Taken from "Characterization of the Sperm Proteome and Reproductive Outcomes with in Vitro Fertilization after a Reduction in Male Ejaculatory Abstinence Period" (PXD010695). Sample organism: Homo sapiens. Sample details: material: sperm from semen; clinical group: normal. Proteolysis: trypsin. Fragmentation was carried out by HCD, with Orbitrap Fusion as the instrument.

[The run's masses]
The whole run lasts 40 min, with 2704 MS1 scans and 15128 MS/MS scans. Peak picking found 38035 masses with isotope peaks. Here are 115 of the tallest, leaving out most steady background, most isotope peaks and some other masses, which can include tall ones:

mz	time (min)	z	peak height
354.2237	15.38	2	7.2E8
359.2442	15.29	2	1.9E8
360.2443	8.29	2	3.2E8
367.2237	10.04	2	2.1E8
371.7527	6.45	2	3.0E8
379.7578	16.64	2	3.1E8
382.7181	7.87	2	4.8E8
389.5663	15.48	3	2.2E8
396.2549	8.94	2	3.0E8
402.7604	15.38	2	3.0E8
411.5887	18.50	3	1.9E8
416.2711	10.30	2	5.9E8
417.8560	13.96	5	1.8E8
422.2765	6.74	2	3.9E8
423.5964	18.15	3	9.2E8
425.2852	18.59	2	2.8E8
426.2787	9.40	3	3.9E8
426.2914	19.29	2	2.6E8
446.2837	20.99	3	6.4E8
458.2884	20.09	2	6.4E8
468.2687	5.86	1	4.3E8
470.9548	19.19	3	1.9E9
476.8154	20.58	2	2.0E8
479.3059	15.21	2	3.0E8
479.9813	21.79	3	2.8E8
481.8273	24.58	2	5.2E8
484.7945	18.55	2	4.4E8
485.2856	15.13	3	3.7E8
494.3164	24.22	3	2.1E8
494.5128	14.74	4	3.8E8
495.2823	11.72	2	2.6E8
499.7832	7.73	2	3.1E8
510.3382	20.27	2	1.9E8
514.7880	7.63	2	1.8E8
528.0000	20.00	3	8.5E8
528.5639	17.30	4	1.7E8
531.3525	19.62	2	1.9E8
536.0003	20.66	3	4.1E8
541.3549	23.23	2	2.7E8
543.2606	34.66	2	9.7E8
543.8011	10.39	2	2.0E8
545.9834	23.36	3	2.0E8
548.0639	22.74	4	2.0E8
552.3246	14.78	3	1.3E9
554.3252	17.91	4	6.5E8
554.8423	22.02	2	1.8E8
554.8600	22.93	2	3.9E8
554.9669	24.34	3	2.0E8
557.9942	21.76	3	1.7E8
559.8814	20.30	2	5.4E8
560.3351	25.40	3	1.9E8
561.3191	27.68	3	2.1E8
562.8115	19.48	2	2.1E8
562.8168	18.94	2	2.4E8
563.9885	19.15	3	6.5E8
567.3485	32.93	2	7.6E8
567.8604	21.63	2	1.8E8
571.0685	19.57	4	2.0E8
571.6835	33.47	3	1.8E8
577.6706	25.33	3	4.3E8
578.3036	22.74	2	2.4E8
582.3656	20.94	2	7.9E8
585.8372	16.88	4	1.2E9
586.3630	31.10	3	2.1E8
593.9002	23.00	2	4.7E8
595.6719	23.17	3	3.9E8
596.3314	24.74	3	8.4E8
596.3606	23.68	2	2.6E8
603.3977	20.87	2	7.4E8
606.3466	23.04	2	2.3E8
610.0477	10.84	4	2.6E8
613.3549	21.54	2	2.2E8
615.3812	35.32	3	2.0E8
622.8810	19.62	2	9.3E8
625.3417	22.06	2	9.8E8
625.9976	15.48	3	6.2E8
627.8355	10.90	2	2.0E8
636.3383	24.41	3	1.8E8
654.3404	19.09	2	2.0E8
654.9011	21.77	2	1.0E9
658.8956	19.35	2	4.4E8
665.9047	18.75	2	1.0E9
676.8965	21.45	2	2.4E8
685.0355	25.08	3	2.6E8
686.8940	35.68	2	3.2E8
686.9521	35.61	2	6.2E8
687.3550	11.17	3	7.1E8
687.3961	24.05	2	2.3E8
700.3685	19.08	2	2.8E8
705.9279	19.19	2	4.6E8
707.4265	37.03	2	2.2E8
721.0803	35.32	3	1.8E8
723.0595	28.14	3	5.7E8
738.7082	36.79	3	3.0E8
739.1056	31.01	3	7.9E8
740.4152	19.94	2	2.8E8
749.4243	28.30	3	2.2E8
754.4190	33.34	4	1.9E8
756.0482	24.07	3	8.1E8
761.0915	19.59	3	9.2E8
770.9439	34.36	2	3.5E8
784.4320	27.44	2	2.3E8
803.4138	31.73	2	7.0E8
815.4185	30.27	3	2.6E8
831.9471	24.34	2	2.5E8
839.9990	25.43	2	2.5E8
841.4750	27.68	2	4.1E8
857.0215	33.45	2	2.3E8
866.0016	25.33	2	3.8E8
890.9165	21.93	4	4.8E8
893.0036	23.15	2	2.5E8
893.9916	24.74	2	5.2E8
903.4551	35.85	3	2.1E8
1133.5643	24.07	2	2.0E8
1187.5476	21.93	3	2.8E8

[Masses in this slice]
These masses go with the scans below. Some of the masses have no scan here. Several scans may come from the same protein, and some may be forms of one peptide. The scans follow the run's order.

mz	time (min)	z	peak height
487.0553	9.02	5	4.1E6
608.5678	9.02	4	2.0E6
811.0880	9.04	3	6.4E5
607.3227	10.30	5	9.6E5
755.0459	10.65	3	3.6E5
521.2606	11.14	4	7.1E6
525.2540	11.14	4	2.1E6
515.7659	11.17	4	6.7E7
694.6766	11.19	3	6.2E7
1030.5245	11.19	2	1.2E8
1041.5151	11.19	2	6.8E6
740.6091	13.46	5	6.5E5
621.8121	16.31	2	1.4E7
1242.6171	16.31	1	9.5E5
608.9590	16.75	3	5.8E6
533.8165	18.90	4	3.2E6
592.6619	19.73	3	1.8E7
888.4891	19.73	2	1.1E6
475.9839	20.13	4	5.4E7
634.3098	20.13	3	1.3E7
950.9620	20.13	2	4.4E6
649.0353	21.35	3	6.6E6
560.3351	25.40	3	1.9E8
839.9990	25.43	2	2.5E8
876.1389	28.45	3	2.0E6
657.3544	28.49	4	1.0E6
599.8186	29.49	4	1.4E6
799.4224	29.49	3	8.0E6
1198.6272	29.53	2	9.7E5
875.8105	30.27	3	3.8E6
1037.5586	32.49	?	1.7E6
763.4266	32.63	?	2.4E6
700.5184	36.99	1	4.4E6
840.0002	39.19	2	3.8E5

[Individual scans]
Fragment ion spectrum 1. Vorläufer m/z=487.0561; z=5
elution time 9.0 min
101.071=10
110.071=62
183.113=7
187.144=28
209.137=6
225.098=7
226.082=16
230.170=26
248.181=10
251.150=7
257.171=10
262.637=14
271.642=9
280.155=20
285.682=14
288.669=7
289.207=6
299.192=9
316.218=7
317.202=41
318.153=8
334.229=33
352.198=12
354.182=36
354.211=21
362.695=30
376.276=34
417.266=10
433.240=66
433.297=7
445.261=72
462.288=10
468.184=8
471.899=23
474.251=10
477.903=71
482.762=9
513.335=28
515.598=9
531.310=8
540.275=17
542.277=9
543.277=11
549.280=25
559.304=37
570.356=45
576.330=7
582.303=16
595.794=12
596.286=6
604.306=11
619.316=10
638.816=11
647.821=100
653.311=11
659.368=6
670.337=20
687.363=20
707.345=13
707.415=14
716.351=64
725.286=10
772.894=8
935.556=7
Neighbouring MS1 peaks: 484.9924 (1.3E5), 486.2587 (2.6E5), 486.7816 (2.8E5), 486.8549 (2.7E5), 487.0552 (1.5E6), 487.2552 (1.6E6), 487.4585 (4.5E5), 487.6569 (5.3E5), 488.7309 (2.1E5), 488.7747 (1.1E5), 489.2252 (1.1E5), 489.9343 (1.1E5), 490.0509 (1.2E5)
Top candidate: [TMT6plex]-SQNQVTIHSQDQEHGHK[TMT6plex]
Chance of being right: 0.99
From: Semenogelin-2 (SEMG2, Q02383)
What each peak is:
  647.821 y9++
  445.261 b2
  477.903 y10+++
  716.351 y10++
  110.071 Imm-H
  570.356 y3
  317.202 b1
  559.304 b3
  376.276 y1
  513.335 y2
  230.170 tag ion
  549.280 y12+++
  354.211 y4++
  687.363 b4
  670.337 b4-NH3
  540.275 y7++
  582.303 y13+++
  707.415 y4
  285.682 y3++
  707.345 y10-H2O++
  352.198 internal TIH
  595.794 y8-NH3++
  604.306 y8++
  638.816 y9-H2O++
  101.071 Imm-Q
  417.266 a2
  474.251 y6-NH3++
  257.171 y2++
  482.762 y6++
  515.598 y11+++
  542.277 b3-NH3
  772.894 y11++
  468.184 internal HSQD
  531.310 a3
  225.098 internal HS
  251.150 internal IH
  289.207 a1
  659.368 a4

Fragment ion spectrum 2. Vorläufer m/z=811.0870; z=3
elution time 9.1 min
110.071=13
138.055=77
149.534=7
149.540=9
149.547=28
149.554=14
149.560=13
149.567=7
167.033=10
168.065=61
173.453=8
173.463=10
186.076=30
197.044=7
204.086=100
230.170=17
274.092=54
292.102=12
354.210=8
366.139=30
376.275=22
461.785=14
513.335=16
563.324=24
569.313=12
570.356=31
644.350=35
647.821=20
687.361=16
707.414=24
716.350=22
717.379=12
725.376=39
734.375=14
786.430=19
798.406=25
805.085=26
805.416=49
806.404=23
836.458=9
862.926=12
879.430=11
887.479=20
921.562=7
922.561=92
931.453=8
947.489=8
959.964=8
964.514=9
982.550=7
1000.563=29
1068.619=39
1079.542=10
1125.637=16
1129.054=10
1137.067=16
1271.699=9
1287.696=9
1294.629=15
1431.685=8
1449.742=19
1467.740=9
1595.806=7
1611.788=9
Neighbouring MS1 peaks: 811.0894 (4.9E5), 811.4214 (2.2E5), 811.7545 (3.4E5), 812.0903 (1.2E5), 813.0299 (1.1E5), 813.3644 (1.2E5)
Same neutral mass as scan 1, at another charge and at about the same time. The peaks in common include that scan's b4, y1, y2, y3, y4, y4++, y9++ and y10++.
Top candidate: [TMT6plex]-SQNQVTIHSQDQEHGHK[TMT6plex]
Chance of being right: 0.99
From: Semenogelin-2 (SEMG2, Q02383)
What each peak is:
  805.416 prec-NH3+++
  570.356 y3
  1000.563 b7
  805.085 prec-H2O+++
  798.406 b12++
  707.414 y4
  376.275 y1
  716.350 y10++
  887.479 b6
  647.821 y9++
  786.430 b5
  230.170 tag ion
  513.335 y2
  687.361 b4
  1294.629 y9
  734.375 b11++
  110.071 Imm-H
  862.926 b13++
  569.313 b8++
  1079.542 y7
  836.458 y5
  964.514 y6
  1467.740 b11
  959.964 b15++
  1431.685 y10
  354.210 y4++
  931.453 b14++
  947.489 y6-NH3
  1595.806 b12
  982.550 b7-H2O

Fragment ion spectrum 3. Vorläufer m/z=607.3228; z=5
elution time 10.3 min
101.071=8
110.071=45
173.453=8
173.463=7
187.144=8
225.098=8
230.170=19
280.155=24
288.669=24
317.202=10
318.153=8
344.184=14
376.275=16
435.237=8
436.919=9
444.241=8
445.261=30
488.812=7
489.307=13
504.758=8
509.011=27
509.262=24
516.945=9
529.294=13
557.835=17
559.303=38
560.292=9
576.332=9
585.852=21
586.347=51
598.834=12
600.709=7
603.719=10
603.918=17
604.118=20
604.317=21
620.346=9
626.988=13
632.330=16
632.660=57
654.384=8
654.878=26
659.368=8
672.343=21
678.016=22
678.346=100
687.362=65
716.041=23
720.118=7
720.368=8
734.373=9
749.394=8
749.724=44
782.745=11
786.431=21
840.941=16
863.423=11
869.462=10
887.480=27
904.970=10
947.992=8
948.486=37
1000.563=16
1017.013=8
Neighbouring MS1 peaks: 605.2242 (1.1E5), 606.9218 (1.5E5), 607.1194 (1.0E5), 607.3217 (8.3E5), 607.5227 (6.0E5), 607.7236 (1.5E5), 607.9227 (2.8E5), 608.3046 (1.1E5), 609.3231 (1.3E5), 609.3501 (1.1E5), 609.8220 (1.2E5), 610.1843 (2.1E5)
Against scan 1, this peptide measures about 601.33 Da heavier. Recurring here: that scan's b1, b2, b3, b4 and y1. Moved by the same mass, divided by the ion's charge: that scan's y2++ to 557.835 (y5++ here), y3++ to 586.347 (y6++ here), y4++ to 654.878 (y7++ here), y7++ to 840.941 (y10++ here), y8++ to 904.970 (y11++ here).
Top candidate: [TMT6plex]-SQNQVTIHSQDQEHGHK[TMT6plex]EN[Deamidated]K[TMT6plex]
Chance of being right: 0.95
From: Semenogelin-2 (SEMG2, Q02383)
What each peak is:
  678.346 y13+++
  687.362 b4
  632.660 y12+++
  586.347 y6++
  110.071 Imm-H
  749.724 y15+++
  559.303 b3
  948.486 y12++
  445.261 b2
  887.480 b6
  654.878 y7++
  716.041 y14+++
  786.431 b5
  604.317 b9-NH3++
  604.118 prec-NH3^5 isotope
  230.170 tag ion
  603.918 prec-NH3^5
  557.835 y5++
  840.941 y10++
  1000.563 b7
  376.275 y1
  489.307 y4++
  782.745 y16+++
  317.202 b1
  904.970 y11++
  869.462 b6-H2O
  603.719 prec-H2O^5
  436.919 y7+++
  734.373 b11++
  620.346 y3
  659.368 a4
  1017.013 y13++
  101.071 Imm-Q
  225.098 internal HS

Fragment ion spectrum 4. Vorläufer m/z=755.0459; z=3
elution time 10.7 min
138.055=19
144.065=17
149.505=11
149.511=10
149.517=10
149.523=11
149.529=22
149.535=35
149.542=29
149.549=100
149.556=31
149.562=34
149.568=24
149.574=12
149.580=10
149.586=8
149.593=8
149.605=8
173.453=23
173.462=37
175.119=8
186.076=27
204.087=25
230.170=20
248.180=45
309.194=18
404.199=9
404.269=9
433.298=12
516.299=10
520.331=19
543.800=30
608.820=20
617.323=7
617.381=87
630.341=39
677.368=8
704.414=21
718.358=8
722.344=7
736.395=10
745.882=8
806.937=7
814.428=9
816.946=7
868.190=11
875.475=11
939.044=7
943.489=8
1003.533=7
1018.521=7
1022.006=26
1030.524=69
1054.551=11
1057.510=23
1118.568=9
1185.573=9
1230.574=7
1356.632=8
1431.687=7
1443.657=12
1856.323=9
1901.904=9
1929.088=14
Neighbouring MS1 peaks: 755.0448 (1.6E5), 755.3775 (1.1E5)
Top candidate: [TMT6plex]-GTQNPSQDQGNSPSGK[TMT6plex], carrying O-linked sugar of composition HexNAc1 (+203.079 Da) at an undetermined site
Chance of being right: 0.90
From: Semenogelin-2 (SEMG2, Q02383) (or a close relative)
What each peak is:
  617.381 y4
  1030.524 Y0++
  630.341 b4
  186.076 oxonium HexNAc-H2O
  204.087 oxonium HexNAc
  1057.510 b8
  704.414 y5
  230.170 tag ion
  138.055 oxonium HexNAc fragment
  520.331 y3
  309.194 y4++
  144.065 oxonium HexNAc fragment
  433.298 y2
  1443.657 b12
  875.475 y7
  516.299 b3
  1118.568 y9
  1185.573 b9
  814.428 b6
  1356.632 b11
  1003.533 y8

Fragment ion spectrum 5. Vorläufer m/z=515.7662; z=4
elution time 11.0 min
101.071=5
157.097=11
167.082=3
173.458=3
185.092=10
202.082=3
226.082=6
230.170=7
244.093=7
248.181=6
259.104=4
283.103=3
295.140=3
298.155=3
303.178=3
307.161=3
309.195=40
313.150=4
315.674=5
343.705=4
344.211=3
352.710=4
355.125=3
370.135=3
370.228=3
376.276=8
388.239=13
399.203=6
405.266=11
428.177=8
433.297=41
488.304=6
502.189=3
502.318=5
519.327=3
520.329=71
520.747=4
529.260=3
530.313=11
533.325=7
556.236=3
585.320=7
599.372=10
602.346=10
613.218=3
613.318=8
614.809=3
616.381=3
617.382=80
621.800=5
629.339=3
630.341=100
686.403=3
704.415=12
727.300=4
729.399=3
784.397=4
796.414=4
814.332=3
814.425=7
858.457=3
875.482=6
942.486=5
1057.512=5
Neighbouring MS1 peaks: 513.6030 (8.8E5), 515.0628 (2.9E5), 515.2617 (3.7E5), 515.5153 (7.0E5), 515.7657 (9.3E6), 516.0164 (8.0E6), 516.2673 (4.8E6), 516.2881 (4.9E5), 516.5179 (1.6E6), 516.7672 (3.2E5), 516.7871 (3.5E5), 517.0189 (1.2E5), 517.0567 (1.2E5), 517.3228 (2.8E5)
Top candidate: [TMT6plex]-GTQNPSQDQGNSPSGK[TMT6plex]
Chance of being right: 0.99
From: Semenogelin-2 (SEMG2, Q02383) (or a close relative)
What each peak is:
  630.341 b4
  617.382 y4
  520.329 y3
  433.297 y2
  309.195 y4++
  388.239 b2
  704.415 y5
  157.097 internal PS-CO
  602.346 a4
  185.092 internal PS
  599.372 y4-H2O
  613.318 b4-NH3
  376.276 y1
  428.177 internal PSQD
  814.425 b6
  244.093 internal QD
  230.170 tag ion
  488.304 a3
  875.482 y7
  942.486 b7
  502.318 y3-H2O
  1057.512 b8
  101.071 Imm-Q
  343.705 y5-H2O++
  352.710 y5++
  796.414 b6-H2O
  259.104 internal GNS
  313.150 internal PSQ
  167.082 internal PS-H2O
  614.809 y10-H2O++
  295.140 internal PSQ-H2O
  686.403 y5-H2O
  858.457 y7-NH3
  556.236 internal PSQDQ
  202.082 internal NS
  370.228 b2-H2O

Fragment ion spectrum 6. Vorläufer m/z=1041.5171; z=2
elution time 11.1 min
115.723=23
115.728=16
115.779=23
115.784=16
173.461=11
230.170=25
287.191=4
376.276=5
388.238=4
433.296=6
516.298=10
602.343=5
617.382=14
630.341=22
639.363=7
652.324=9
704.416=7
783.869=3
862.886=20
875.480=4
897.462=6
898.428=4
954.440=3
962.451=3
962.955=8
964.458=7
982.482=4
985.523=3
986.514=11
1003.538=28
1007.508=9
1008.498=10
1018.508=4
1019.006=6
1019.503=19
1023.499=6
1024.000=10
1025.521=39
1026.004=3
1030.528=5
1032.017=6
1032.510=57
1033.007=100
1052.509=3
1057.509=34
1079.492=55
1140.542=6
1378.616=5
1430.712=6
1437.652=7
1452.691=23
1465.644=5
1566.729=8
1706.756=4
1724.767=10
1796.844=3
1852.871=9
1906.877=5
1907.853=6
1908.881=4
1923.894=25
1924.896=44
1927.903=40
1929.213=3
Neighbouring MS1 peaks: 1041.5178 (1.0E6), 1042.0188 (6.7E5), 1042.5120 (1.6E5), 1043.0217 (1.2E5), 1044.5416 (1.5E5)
Against scan 5, the neutral mass is about 21.98 Da heavier. Shared peaks include scan 5's b2, b4, y1, y2, y4, y5 and y7. Shifted by that mass: that scan's b8 to 1079.492.
Top candidate: [TMT6plex]-GTQNPSQDQGNSPSGK[TMT6plex] plus a sodium ion in place of a proton (+21.982 Da), site not determined
Chance of being right: 0.90
From: Semenogelin-2 (SEMG2, Q02383) (or a close relative)
What each peak is:
  1033.007 prec-NH3++
  1032.510 prec-H2O++
  1079.492 b8
  1003.538 y8
  230.170 tag ion
  1452.691 y12
  630.341 b4
  617.382 y4
  986.514 y8-NH3
  516.298 b3
  1566.729 y13
  704.416 y5
  1437.652 a12
  1140.542 y9
  433.296 y2
  602.343 a4
  1378.616 b11
  1465.644 b12
  376.276 y1
  898.428 y15++
  1706.756 b15
  875.480 y7
  287.191 b1
  388.238 b2
  985.523 y8-H2O
  783.869 y13++

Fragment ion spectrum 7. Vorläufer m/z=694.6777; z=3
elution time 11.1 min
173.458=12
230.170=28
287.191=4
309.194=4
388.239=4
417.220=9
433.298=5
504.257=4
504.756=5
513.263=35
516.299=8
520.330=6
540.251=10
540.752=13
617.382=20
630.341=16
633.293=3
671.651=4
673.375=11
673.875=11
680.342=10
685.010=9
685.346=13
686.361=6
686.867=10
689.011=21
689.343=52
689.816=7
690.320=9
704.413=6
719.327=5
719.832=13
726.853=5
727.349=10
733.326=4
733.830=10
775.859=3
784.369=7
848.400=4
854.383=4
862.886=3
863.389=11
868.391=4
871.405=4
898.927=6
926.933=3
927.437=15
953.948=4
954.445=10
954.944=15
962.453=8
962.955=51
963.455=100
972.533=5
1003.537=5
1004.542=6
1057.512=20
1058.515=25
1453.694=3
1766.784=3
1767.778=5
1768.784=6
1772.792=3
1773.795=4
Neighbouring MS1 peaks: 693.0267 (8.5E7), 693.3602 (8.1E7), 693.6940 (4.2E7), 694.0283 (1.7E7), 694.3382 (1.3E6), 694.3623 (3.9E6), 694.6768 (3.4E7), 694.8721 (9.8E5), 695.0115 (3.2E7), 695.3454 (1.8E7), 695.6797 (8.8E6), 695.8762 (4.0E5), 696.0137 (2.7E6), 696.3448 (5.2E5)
Top candidate: [TMT6plex]-GTQNPSQDQGNSPSGK[TMT6plex] with a sodium ion in place of a proton (+21.982 Da); the site is not settled
Chance of being right: 0.40
From: Semenogelin-2 (SEMG2, Q02383) (or a close relative), if the peptide is right
What each peak is:
  230.170 tag ion
  617.382 y4
  630.341 b4
  516.299 b3
  520.330 y3
  1004.542 y8 isotope
  704.413 y5
  1003.537 y8
  726.853 y12++
  433.298 y2
  309.194 y4++
  388.239 b2
  287.191 b1

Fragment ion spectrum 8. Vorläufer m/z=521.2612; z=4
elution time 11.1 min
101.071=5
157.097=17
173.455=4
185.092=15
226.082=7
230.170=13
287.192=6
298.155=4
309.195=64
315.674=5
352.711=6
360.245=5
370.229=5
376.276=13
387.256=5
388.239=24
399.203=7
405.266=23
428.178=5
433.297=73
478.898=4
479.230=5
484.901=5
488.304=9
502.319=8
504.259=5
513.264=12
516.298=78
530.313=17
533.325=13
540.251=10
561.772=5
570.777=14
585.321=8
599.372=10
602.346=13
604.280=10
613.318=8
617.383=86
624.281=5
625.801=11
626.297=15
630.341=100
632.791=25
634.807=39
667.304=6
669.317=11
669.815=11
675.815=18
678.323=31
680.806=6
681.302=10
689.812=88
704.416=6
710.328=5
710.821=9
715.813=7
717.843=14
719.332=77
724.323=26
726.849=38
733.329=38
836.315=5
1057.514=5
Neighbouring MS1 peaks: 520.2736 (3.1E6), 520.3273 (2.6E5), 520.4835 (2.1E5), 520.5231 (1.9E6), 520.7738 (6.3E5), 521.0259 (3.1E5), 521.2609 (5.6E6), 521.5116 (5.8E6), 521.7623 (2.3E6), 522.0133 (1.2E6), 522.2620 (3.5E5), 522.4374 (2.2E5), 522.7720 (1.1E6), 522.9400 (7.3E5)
Same neutral mass and time as scan 6, whose b2, b3, b4, y2, y4 and y5 are here too. So this is probably the same peptide, although on its own this scan gives no match.
Top candidate: unassigned

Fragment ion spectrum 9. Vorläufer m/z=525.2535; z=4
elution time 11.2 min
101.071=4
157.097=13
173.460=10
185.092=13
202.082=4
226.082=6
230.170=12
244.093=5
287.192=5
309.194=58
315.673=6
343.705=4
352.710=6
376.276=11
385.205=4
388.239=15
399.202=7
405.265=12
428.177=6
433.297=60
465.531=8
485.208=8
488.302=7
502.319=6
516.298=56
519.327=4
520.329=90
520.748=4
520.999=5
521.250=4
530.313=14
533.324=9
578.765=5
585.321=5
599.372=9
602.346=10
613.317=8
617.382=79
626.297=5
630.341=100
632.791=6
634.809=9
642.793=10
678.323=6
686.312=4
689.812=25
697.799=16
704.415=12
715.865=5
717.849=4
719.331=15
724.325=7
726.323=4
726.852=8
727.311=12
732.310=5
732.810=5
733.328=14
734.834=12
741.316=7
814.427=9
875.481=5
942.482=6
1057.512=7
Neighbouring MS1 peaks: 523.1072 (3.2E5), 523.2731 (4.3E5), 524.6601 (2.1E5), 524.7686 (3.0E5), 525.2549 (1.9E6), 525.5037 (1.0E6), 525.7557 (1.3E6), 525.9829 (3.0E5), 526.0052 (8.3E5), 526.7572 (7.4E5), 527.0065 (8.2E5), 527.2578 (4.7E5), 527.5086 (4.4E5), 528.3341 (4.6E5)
Top candidate: unknown

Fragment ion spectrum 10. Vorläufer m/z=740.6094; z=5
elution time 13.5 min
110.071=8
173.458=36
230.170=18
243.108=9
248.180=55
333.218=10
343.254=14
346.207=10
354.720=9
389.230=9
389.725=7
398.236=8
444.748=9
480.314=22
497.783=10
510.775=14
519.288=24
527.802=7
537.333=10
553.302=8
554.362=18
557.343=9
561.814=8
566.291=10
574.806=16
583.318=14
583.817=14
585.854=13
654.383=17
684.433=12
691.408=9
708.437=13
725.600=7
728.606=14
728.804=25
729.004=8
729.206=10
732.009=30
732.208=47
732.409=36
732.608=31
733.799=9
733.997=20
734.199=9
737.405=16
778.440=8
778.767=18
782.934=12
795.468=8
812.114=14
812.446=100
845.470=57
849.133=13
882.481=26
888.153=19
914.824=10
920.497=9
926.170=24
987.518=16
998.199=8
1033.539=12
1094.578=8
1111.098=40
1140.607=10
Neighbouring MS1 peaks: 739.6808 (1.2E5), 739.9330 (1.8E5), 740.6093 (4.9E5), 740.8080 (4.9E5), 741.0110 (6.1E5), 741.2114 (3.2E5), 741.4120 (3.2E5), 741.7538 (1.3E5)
Top candidate: [TMT6plex]-IHGK[TMT6plex]SQNQVTIHSQDQEHGHK[TMT6plex]ENK[TMT6plex] at M+3
Chance of being right: 0.60
Next best: [TMT6plex]-IHGK[TMT6plex]SQN[Deamidated]QVTIHSQDQEHGHK[TMT6plex]ENK[TMT6plex] at M+2 (confidence 0.10)
A deamidated peptide is hard to tell from a heavier isotope of the unmodified one.
From: Semenogelin-2 (SEMG2, Q02383), if the peptide is right
What each peak is under the best match:
  480.314 b2
  230.170 tag ion
  654.383 y7++
  343.254 b1
  585.854 y6++
  782.934 y9++
  537.333 b3
  557.343 y5++
  110.071 Imm-H

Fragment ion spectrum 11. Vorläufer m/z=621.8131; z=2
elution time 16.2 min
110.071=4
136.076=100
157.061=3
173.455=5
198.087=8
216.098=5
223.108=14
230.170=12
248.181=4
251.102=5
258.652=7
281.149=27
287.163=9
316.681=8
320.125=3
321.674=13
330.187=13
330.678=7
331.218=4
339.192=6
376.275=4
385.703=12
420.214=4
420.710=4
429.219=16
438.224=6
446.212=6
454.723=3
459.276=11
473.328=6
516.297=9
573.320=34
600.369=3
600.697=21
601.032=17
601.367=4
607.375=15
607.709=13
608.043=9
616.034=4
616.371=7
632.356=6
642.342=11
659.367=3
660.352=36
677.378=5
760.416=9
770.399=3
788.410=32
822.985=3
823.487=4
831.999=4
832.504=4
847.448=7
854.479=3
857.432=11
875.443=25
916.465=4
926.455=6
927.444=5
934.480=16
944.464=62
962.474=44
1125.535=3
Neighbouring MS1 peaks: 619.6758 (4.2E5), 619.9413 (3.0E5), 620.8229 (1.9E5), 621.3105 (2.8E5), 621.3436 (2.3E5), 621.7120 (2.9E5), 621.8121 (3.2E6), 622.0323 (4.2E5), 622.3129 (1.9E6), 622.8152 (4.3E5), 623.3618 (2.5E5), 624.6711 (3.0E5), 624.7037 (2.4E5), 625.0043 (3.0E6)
Top candidate: [TMT6plex]-TQGGSQSSYV
Chance of being right: 0.99
From: Semenogelin-2 (SEMG2, Q02383)
What each peak is:
  136.076 Imm-Y
  944.464 b8-H2O
  962.474 b8
  660.352 b5
  573.320 b4
  788.410 b6
  281.149 y2
  875.443 b7
  934.480 a8
  223.108 internal SY-CO
  230.170 tag ion
  459.276 b2
  857.432 b7-H2O
  642.342 b5-H2O
  516.297 b3
  760.416 a6
  198.087 internal SQ-H2O
  847.448 a7
  632.356 a5
  216.098 internal SQ
  251.102 internal SY
  331.218 b1
  1125.535 b9
  770.399 b6-H2O

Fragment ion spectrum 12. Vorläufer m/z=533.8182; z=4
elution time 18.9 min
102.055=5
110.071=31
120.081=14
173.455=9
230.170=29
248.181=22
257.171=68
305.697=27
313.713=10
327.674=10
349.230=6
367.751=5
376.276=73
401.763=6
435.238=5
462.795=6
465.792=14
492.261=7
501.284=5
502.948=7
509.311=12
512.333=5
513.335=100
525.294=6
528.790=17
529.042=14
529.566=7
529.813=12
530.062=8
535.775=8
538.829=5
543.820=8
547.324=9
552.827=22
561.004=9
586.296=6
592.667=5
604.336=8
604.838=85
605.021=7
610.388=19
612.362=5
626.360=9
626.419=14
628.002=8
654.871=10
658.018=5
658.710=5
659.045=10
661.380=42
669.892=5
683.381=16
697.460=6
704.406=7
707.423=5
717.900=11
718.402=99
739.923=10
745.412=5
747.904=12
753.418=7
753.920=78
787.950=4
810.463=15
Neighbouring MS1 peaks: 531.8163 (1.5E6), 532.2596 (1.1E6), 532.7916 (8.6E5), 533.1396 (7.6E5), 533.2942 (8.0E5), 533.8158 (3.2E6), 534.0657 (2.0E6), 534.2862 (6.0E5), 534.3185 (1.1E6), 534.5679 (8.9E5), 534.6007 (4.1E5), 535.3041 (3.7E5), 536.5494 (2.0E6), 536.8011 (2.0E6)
Top candidate: [TMT6plex]-K[TMT6plex]SQQYDLNALHK[TMT6plex]
Chance of being right: 0.99
From: Semenogelin-2 (SEMG2, Q02383) (or a close relative)
What each peak is:
  513.335 y2
  718.402 b8++
  604.838 b6++
  753.920 b9++
  376.276 y1
  257.171 y2++
  661.380 b7++
  110.071 Imm-H
  230.170 tag ion
  810.463 b10++
  465.792 b4++
  626.419 y3
  313.713 y3++
  547.324 b5++
  462.795 y6++
  401.763 b3++
  349.230 y4++
  697.460 y4
  745.412 b9-NH3++

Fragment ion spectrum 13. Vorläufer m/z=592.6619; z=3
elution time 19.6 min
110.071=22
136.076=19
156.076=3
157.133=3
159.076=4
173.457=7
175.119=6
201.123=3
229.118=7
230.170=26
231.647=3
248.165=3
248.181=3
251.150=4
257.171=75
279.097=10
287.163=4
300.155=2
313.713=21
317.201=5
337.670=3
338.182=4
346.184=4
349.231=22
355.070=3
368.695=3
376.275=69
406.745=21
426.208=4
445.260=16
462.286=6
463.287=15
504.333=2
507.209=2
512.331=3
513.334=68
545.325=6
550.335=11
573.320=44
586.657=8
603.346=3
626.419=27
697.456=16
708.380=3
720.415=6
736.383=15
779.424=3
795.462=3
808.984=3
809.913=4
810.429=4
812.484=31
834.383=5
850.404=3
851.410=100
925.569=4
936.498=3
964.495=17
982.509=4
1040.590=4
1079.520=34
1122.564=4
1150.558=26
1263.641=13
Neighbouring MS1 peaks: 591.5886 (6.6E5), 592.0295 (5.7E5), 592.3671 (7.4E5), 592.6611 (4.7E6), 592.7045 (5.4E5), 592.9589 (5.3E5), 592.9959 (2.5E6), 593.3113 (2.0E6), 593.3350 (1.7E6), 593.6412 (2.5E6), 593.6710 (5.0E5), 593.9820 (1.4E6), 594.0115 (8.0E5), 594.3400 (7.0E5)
Against scan 12, the neutral mass is about 356.28 Da lighter. The peaks in common include that scan's y1, y2, y2++, y3, y3++, y4 and y4++.
Top candidate: [TMT6plex]-SQQYDLN[Deamidated]ALHK[TMT6plex]
Chance of being right: 0.99
From: Semenogelin-2 (SEMG2, Q02383) (or a close relative)
What each peak is:
  851.410 b5
  257.171 y2++
  376.275 y1
  513.334 y2
  573.320 b3
  1079.520 b7
  812.484 y5
  626.419 y3
  1150.558 b8
  230.170 tag ion
  349.231 y4++
  110.071 Imm-H
  313.713 y3++
  406.745 y5++
  136.076 Imm-Y
  964.495 b6
  445.260 b2
  697.456 y4
  736.383 b4
  463.287 y6++
  1263.641 b9
  279.097 internal YD
  586.657 prec-H2O+++
  229.118 internal DL
  545.325 a3
  317.201 b1
  834.383 b5-NH3
  251.150 internal LH
  925.569 y6
  1040.590 y7
  1122.564 a8
  201.123 internal DL-CO
  936.498 a6
  795.462 y5-NH3
  507.209 internal YDLN[Deamidated]
  300.155 internal LN[Deamidated]A

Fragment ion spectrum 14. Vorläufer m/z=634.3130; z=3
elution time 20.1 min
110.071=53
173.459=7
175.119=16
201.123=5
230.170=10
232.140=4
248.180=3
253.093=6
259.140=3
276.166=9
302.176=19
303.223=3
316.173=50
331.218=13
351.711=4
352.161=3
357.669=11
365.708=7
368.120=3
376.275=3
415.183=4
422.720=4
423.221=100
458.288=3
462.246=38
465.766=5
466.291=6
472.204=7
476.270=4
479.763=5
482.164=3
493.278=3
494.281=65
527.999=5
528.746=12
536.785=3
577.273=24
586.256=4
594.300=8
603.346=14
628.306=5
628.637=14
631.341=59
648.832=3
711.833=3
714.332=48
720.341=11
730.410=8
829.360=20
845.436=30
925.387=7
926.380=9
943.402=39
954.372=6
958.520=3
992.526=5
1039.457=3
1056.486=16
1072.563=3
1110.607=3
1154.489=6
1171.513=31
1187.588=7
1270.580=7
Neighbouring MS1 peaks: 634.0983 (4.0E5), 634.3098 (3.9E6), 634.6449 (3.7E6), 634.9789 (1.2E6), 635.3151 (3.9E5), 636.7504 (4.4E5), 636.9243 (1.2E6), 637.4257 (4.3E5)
Top candidate: [TMT6plex]-TYHVDINDHDWTR
Chance of being right: 0.99
From: Semenogelin-2 (SEMG2, Q02383)
What each peak is:
  423.221 b5++
  494.281 b2
  631.341 b3
  110.071 Imm-H
  316.173 b3++
  714.332 y5
  943.402 y7
  462.246 y3
  1171.513 y9
  845.436 b5
  577.273 y4
  829.360 y6
  1056.486 y8
  175.119 y1
  603.346 a3
  628.637 prec-NH3+++
  331.218 b1
  528.746 y8++
  357.669 y5++
  720.341 b10++
  230.170 tag ion
  926.380 y7-NH3
  276.166 y2
  730.410 b4
  594.300 b8++
  472.204 y7++
  365.708 b4++
  1187.588 b8
  925.387 y7-H2O
  1270.580 y10
  1154.489 y9-NH3
  466.291 a2
  253.093 internal DH
  628.306 prec-H2O+++
  479.763 b6++
  586.256 y9++
  415.183 y6++
  476.270 b2-H2O
  1072.563 b7
  482.164 internal NDHD
  536.785 b7++
  368.120 internal DHD
  958.520 b6
  711.833 b10-NH3++
  352.161 internal HVD
  303.223 a1
  1039.457 y8-NH3
  259.140 y2-NH3

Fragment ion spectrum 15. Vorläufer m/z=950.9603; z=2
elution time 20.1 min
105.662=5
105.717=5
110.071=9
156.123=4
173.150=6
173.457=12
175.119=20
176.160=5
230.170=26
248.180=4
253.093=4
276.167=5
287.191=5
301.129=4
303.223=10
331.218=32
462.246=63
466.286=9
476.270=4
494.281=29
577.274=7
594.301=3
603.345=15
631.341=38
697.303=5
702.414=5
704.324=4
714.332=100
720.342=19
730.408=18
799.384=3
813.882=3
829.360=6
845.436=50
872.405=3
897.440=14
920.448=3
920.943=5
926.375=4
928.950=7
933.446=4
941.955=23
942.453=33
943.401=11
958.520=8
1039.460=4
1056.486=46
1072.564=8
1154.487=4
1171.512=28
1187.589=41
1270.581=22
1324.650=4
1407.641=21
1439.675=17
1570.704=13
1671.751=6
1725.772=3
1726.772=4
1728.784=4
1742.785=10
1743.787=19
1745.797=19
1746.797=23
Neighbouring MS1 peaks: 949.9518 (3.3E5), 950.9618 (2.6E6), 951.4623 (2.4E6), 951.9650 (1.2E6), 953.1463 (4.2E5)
Same neutral mass as scan 14, in a different charge state and at about the same time. Recurring here: scan 14's y3, y4, y5, y6, y7, y8, y9 and y10.
Top candidate: [TMT6plex]-TYHVDINDHDWTR
Chance of being right: 0.99
From: Semenogelin-2 (SEMG2, Q02383)
What each peak is:
  714.332 y5
  462.246 y3
  845.436 b5
  1056.486 y8
  1187.589 b8
  631.341 b3
  942.453 prec-NH3++
  331.218 b1
  494.281 b2
  1171.512 y9
  230.170 tag ion
  941.955 prec-H2O++
  1270.581 y10
  1407.641 y11
  175.119 y1
  720.342 b10++
  730.408 b4
  1439.675 b10
  603.345 a3
  1570.704 y12
  943.401 y7
  303.223 a1
  466.286 a2
  110.071 Imm-H
  958.520 b6
  1072.564 b7
  577.274 y4
  829.360 y6
  276.167 y2
  702.414 a4
  697.303 y5-NH3
  301.129 internal YH
  1154.487 y9-NH3
  1324.650 b9
  704.324 y11++
  476.270 b2-H2O
  926.375 y7-NH3
  253.093 internal DH
  1039.460 y8-NH3
  594.301 b8++

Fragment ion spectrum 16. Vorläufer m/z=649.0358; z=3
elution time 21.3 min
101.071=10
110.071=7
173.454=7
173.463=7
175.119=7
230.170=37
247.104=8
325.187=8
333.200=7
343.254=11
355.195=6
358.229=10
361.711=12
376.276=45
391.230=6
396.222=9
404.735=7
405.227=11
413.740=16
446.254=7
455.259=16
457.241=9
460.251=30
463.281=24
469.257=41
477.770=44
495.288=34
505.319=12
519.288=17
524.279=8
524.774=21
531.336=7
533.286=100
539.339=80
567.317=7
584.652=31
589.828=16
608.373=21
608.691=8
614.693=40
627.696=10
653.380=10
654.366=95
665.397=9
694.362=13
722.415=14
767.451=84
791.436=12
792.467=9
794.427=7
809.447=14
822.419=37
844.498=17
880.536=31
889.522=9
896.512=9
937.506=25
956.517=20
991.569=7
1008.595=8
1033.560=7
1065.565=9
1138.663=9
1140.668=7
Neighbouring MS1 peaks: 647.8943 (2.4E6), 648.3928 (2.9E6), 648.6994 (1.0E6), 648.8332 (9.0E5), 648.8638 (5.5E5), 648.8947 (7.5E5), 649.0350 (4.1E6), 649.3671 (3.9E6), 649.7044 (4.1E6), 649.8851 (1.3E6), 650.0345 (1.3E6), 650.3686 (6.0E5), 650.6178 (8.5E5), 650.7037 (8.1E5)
Top candidate: [TMT6plex]-QHLGGSQQLLN[Deamidated]YK[TMT6plex]
Chance of being right: 0.99
From: Semenogelin-2 (SEMG2, Q02383)
What each peak is:
  533.286 b8++
  654.366 y3
  767.451 y4
  539.339 y2
  376.276 y1
  469.257 b7++
  230.170 tag ion
  495.288 b2
  880.536 y5
  460.251 b7-H2O++
  937.506 b7
  608.373 b3
  524.774 b8-NH3++
  589.828 b9++
  809.447 b6
  722.415 b5
  791.436 b6-H2O
  361.711 b5++
  405.227 b6++
  101.071 Imm-Q
  358.229 b1
  457.241 internal SQQL
  1065.565 b8
  665.397 b4
  396.222 b6-H2O++
  1008.595 y6
  524.279 b8-H2O++
  333.200 b4++
  991.569 y6-NH3
  110.071 Imm-H

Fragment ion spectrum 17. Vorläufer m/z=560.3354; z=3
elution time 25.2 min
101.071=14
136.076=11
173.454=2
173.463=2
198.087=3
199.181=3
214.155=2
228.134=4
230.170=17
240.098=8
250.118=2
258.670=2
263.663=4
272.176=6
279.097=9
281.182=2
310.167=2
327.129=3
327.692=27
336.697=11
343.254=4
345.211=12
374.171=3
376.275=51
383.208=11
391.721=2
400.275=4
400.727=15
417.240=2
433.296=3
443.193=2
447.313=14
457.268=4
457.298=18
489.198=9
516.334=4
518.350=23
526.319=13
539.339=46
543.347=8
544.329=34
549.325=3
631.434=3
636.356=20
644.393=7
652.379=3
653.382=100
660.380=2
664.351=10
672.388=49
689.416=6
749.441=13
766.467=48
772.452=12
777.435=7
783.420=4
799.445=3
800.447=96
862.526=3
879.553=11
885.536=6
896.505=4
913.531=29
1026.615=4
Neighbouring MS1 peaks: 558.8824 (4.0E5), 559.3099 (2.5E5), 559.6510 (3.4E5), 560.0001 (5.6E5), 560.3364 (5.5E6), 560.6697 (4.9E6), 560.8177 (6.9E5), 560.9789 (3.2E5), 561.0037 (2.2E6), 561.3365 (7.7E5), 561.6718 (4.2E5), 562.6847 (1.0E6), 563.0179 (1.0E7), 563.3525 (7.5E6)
Top candidate: [TMT6plex]-LGGSQQLLNYK[TMT6plex]
Chance of being right: 0.99
From: Semenogelin-2 (SEMG2, Q02383)
What each peak is:
  653.382 y3
  800.447 b6
  376.275 y1
  672.388 b5
  766.467 y4
  539.339 y2
  544.329 b4
  913.531 b7
  636.356 y3-NH3
  457.298 b3
  230.170 tag ion
  101.071 Imm-Q
  749.441 y4-NH3
  526.319 b4-H2O
  772.452 a6
  879.553 y5
  136.076 Imm-Y
  644.393 a5
  885.536 a7
  228.134 internal LN
  516.334 a4
  896.505 b7-NH3
  783.420 b6-NH3
  343.254 b1
  400.275 b2
  1026.615 b8
  862.526 y5-NH3

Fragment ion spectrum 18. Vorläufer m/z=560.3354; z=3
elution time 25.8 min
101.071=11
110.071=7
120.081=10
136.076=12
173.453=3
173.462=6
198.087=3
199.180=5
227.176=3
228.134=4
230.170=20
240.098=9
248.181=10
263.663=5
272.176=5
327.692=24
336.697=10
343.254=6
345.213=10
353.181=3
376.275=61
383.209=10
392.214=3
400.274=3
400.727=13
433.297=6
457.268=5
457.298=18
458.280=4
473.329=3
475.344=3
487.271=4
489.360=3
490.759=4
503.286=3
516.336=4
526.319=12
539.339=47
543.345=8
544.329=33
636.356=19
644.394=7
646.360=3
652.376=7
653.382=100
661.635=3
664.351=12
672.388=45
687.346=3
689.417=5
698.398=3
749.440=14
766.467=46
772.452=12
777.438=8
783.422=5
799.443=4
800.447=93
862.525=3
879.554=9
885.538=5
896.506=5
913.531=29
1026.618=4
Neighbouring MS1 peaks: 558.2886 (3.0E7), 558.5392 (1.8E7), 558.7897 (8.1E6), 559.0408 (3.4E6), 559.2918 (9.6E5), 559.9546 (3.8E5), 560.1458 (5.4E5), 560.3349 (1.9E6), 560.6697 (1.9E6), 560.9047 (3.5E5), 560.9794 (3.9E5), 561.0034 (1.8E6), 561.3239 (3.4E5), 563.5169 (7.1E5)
Same precursor as scan 17. Shared peaks include that scan's b6, b7, b8, y1, y2, y3, y4 and y5.
Top candidate: [TMT6plex]-LGGSQQLLNYK[TMT6plex]
Chance of being right: 0.99
From: Semenogelin-2 (SEMG2, Q02383)
What each peak is:
  653.382 y3
  800.447 b6
  376.275 y1
  539.339 y2
  766.467 y4
  672.388 b5
  544.329 b4
  913.531 b7
  230.170 tag ion
  636.356 y3-NH3
  457.298 b3
  749.440 y4-NH3
  136.076 Imm-Y
  772.452 a6
  526.319 b4-H2O
  101.071 Imm-Q
  879.554 y5
  644.394 a5
  343.254 b1
  885.538 a7
  199.180 internal LL-CO
  783.422 b6-NH3
  896.506 b7-NH3
  1026.618 b8
  228.134 internal LN
  516.336 a4
  400.274 b2
  862.525 y5-NH3
  227.176 internal LL

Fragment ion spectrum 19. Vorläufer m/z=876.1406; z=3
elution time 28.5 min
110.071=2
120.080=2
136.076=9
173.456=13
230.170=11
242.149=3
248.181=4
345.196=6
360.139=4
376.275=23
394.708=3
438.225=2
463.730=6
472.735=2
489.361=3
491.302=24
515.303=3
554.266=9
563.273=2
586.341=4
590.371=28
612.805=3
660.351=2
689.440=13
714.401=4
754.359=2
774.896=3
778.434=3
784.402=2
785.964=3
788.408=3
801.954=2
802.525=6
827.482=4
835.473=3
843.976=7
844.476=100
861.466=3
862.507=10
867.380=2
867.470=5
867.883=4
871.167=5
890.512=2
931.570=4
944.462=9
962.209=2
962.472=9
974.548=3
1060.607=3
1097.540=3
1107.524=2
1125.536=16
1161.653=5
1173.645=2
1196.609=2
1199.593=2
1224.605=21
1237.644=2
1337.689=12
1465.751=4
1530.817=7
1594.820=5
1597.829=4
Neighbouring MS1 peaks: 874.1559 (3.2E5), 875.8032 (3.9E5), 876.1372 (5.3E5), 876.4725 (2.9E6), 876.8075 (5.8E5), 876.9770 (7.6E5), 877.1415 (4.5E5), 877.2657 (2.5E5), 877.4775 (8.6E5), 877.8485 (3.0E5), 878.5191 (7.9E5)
Compared with scan 11, this peptide measures about 1383.79 Da heavier. Shared peaks include scan 11's b5, b6, b8 and b9.
Top candidate: [TMT6plex]-TQGGSQSSYVLQTEELVVN[Deamidated]K[TMT6plex]
Chance of being right: 0.99
From: Semenogelin-2 (SEMG2, Q02383)
What each peak is:
  590.371 y3
  491.302 y2
  376.275 y1
  1224.605 b10
  1125.536 b9
  689.440 y4
  1337.689 b11
  230.170 tag ion
  944.462 b8-H2O
  962.472 b8
  136.076 Imm-Y
  802.525 y5
  1161.653 y8
  931.570 y6
  1465.751 b12
  360.139 internal TEE
  788.408 b6
  1097.540 a9
  1060.607 y7
  242.149 internal LQ
  660.351 b5
  1107.524 b9-H2O
  1196.609 a10

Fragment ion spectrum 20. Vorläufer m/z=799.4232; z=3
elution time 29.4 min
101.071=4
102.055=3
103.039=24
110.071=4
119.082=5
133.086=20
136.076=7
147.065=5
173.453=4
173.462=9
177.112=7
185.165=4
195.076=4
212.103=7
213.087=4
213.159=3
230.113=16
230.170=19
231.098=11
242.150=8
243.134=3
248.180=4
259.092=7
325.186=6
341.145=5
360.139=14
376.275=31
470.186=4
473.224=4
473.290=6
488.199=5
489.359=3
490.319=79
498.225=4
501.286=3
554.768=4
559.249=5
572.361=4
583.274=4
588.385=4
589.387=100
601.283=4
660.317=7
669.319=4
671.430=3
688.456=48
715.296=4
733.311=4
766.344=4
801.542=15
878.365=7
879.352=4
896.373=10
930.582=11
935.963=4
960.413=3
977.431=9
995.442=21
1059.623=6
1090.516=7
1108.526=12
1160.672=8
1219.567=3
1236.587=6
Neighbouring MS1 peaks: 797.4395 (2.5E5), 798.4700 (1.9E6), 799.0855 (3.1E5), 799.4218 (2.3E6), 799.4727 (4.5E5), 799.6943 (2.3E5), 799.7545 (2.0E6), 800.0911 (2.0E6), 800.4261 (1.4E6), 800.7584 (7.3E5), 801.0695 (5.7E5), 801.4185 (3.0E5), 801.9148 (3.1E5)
Top candidate: TQGGSQSSYVLQTEELVVNK[TMT6plex]
Chance of being right: 0.99
From: Semenogelin-2 (SEMG2, Q02383)
What each peak is:
  589.387 y3
  490.319 y2
  688.456 y4
  376.275 y1
  995.442 b10
  230.170 tag ion
  230.113 b2
  801.542 y5
  360.139 internal TEE
  1108.526 b11
  930.582 y6
  231.098 internal TE
  896.373 b9
  977.431 b10-H2O
  242.150 internal LQ
  1160.672 y8
  136.076 Imm-Y
  878.365 b9-H2O
  1090.516 b11-H2O
  212.103 b2-H2O
  259.092 internal EE
  473.290 y2-NH3
  1236.587 b12
  1059.623 y7
  559.249 b6
  488.199 internal QTEE
  572.361 y3-NH3
  879.352 b9-NH3
  213.087 b2-NH3
  185.165 internal VL-CO
  733.311 b8
  473.224 internal TEEL
  101.071 Imm-Q
  715.296 b8-H2O
  102.055 Imm-E
  243.134 internal EL
  1219.567 b12-NH3
  213.159 internal VL
  671.430 y4-NH3

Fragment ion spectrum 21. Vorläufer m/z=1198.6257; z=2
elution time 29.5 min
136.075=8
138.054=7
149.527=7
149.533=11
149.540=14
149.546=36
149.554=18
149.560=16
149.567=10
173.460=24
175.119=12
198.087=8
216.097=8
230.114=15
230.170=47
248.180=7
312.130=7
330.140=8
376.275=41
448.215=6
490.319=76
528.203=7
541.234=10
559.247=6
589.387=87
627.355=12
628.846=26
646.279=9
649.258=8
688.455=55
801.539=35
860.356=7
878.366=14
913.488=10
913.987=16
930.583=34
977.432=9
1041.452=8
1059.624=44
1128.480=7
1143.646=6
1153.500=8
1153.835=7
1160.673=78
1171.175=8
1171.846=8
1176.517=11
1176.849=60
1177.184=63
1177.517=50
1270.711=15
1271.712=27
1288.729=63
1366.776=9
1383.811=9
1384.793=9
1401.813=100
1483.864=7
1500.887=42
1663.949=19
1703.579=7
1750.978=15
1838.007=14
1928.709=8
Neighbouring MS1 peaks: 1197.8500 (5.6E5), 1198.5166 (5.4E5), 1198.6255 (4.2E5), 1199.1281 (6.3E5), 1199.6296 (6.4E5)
Same neutral mass as scan 20, at another charge and at about the same time. Shared peaks include that scan's y1, y2, y3, y4, y5, y6, y7 and y8.
Top candidate: TQGGSQSSYVLQTEELVVNK[TMT6plex]
Chance of being right: 0.99
From: Semenogelin-2 (SEMG2, Q02383)
What each peak is:
  1401.813 y10
  589.387 y3
  1160.673 y8
  490.319 y2
  1288.729 y9
  688.455 y4
  230.170 tag ion
  1059.624 y7
  1500.887 y11
  376.275 y1
  801.539 y5
  930.583 y6
  1271.712 y9-NH3
  1663.949 y12
  1750.978 y13
  230.114 b2
  1270.711 y9-H2O
  1838.007 y14
  878.366 b9-H2O
  541.234 b6-H2O
  1384.793 y10-NH3
  977.432 b10-H2O
  646.279 b7
  1383.811 y10-H2O
  330.140 internal QGGS
  136.075 Imm-Y
  198.087 internal SQ-H2O
  216.097 internal SQ
  1483.864 y11-NH3
  1143.646 y8-NH3
  559.247 b6

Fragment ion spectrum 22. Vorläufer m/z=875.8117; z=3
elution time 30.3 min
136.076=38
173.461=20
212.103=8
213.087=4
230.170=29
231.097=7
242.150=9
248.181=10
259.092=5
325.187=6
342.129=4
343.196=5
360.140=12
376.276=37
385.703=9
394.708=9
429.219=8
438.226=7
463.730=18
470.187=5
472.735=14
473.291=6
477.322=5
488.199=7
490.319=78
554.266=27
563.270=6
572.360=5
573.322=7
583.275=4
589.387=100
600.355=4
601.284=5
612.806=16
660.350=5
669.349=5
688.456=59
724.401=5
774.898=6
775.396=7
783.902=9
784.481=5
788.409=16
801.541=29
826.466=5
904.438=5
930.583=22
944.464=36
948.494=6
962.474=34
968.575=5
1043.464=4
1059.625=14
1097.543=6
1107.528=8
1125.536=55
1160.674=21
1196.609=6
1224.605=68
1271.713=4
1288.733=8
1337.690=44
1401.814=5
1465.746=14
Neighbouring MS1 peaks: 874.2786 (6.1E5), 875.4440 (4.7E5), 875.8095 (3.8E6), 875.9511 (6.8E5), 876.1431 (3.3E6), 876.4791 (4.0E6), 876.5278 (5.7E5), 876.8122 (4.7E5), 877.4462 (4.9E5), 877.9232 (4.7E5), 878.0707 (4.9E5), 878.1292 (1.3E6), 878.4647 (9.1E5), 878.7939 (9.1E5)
Compared with scan 20, this peptide measures about 229.17 Da heavier. Shared peaks include scan 20's y1, y2, y3, y4, y5, y6, y7 and y8. Shifted by that mass: that scan's b6 to 788.409, b8 to 962.474, b9 to 1125.536, b10 to 1224.605, b11 to 1337.690.
Top candidate: [TMT6plex]-TQGGSQSSYVLQTEELVVNK[TMT6plex]
Chance of being right: 0.99
From: Semenogelin-2 (SEMG2, Q02383)
What each peak is:
  589.387 y3
  490.319 y2
  1224.605 b10
  688.456 y4
  1125.536 b9
  1337.690 b11
  136.076 Imm-Y
  376.276 y1
  944.464 b8-H2O
  962.474 b8
  230.170 tag ion
  801.541 y5
  930.583 y6
  1160.674 y8
  788.409 b6
  1059.625 y7
  1465.746 b12
  360.140 internal TEE
  242.150 internal LQ
  1288.733 y9
  1107.528 b9-H2O
  488.199 internal QTEE
  231.097 internal TE
  573.322 b4
  1097.543 a9
  473.291 y2-NH3
  325.187 internal LQT-H2O
  1196.609 a10
  1401.814 y10
  259.092 internal EE
  660.350 b5
  343.196 internal LQT
  572.360 y3-NH3
  342.129 internal TEE-H2O
  213.087 internal TE-H2O
  1271.713 y9-NH3

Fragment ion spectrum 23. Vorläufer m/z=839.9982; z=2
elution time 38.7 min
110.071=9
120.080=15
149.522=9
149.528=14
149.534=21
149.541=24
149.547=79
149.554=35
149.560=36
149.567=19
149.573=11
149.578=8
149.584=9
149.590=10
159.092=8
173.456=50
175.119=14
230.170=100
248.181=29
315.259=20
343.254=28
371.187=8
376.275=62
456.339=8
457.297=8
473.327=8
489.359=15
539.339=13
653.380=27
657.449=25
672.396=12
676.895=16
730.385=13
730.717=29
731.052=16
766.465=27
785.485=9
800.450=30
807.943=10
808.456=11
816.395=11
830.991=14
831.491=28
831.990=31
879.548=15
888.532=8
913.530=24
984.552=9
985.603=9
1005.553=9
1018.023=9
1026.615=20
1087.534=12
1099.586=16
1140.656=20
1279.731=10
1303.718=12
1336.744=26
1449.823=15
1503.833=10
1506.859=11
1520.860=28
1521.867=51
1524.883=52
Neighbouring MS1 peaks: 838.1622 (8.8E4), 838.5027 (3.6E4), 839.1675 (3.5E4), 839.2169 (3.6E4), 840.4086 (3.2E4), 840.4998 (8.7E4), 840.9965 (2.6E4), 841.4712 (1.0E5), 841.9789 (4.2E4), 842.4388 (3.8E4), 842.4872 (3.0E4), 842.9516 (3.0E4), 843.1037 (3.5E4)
The same neutral mass as scan 17, in a different charge state, but 13 min later. The peaks in common include that scan's b6, b7, b8, y1, y2, y3, y4 and y5.
Top candidate: [TMT6plex]-LGGSQQLLNYK[TMT6plex]
Chance of being right: 0.99
From: Semenogelin-2 (SEMG2, Q02383)
What each peak is:
  230.170 tag ion
  376.275 y1
  831.990 prec-NH3++ isotope
  800.450 b6
  343.254 b1
  831.491 prec-NH3++
  653.380 y3
  766.465 y4
  1336.744 y10
  913.530 b7
  1140.656 b9
  1026.615 b8
  315.259 a1
  879.548 y5
  830.991 prec-H2O++
  539.339 y2
  1303.718 b10
  1279.731 y9
  457.297 b3

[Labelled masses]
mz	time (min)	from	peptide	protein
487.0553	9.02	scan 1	[TMT6plex]-SQNQVTIHSQDQEHGHK[TMT6plex]	SEMG2
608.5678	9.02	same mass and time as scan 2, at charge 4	[TMT6plex]-SQNQVTIHSQDQEHGHK[TMT6plex]	SEMG2
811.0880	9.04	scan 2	[TMT6plex]-SQNQVTIHSQDQEHGHK[TMT6plex]	SEMG2
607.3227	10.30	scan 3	[TMT6plex]-SQNQVTIHSQDQEHGHK[TMT6plex]EN[Deamidated]K[TMT6plex]	SEMG2
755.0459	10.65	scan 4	[TMT6plex]-GTQNPSQDQGNSPSGK[TMT6plex] + O-linked sugar of composition HexNAc1 (+203.079 Da) (site open)	SEMG2 (or a close relative)
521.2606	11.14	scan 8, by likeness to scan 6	[TMT6plex]-GTQNPSQDQGNSPSGK[TMT6plex] with a sodium ion in place of a proton (+21.982 Da); the site is not settled	SEMG2 (or a close relative)
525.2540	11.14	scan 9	no label	-
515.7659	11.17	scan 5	[TMT6plex]-GTQNPSQDQGNSPSGK[TMT6plex]	SEMG2 (or a close relative)
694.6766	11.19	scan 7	[TMT6plex]-GTQNPSQDQGNSPSGK[TMT6plex], carrying a sodium ion in place of a proton (+21.982 Da) at an undetermined site (only a guess)	SEMG2 (or a close relative), if the peptide is right
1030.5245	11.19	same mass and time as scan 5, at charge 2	[TMT6plex]-GTQNPSQDQGNSPSGK[TMT6plex]	SEMG2 (or a close relative)
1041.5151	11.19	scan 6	[TMT6plex]-GTQNPSQDQGNSPSGK[TMT6plex] with a sodium ion in place of a proton (+21.982 Da) (unlocalised)	SEMG2 (or a close relative)
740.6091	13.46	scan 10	[TMT6plex]-IHGK[TMT6plex]SQNQVTIHSQDQEHGHK[TMT6plex]ENK[TMT6plex] at M+3 (uncertain)	SEMG2, if the peptide is right
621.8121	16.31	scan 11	[TMT6plex]-TQGGSQSSYV	SEMG2
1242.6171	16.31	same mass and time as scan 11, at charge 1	[TMT6plex]-TQGGSQSSYV	SEMG2
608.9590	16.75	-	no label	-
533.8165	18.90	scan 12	[TMT6plex]-K[TMT6plex]SQQYDLNALHK[TMT6plex]	SEMG2 (or a close relative)
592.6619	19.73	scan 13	[TMT6plex]-SQQYDLN[Deamidated]ALHK[TMT6plex]	SEMG2 (or a close relative)
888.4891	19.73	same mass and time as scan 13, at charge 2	[TMT6plex]-SQQYDLN[Deamidated]ALHK[TMT6plex]	SEMG2 (or a close relative)
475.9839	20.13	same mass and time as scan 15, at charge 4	[TMT6plex]-TYHVDINDHDWTR	SEMG2
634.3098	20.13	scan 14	[TMT6plex]-TYHVDINDHDWTR	SEMG2
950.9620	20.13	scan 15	[TMT6plex]-TYHVDINDHDWTR	SEMG2
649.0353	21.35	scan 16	[TMT6plex]-QHLGGSQQLLN[Deamidated]YK[TMT6plex]	SEMG2
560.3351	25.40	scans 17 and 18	[TMT6plex]-LGGSQQLLNYK[TMT6plex]	SEMG2
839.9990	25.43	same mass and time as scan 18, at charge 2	[TMT6plex]-LGGSQQLLNYK[TMT6plex]	SEMG2
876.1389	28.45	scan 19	[TMT6plex]-TQGGSQSSYVLQTEELVVN[Deamidated]K[TMT6plex]	SEMG2
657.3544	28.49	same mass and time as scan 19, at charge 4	[TMT6plex]-TQGGSQSSYVLQTEELVVN[Deamidated]K[TMT6plex]	SEMG2
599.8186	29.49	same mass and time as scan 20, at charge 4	TQGGSQSSYVLQTEELVVNK[TMT6plex]	SEMG2
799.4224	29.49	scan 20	TQGGSQSSYVLQTEELVVNK[TMT6plex]	SEMG2
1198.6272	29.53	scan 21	TQGGSQSSYVLQTEELVVNK[TMT6plex]	SEMG2
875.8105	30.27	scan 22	[TMT6plex]-TQGGSQSSYVLQTEELVVNK[TMT6plex]	SEMG2
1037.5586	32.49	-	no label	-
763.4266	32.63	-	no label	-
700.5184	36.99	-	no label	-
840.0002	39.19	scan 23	[TMT6plex]-LGGSQQLLNYK[TMT6plex]	SEMG2

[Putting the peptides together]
- Scans 1, 2, 3, 4, 5, 6, 11, 12, 13, 14, 15, 16, 17, 18, 19, 20, 21, 22 and 23: 10 peptides of Semenogelin-2 (SEMG2, Q02383). These scans cover residues 68-92, 98-110, 138-153, 186-205 and 326-345 of its 582 residues. 3 of the peptides could also come from a close relative. Scans 7 and 10 may belong here too.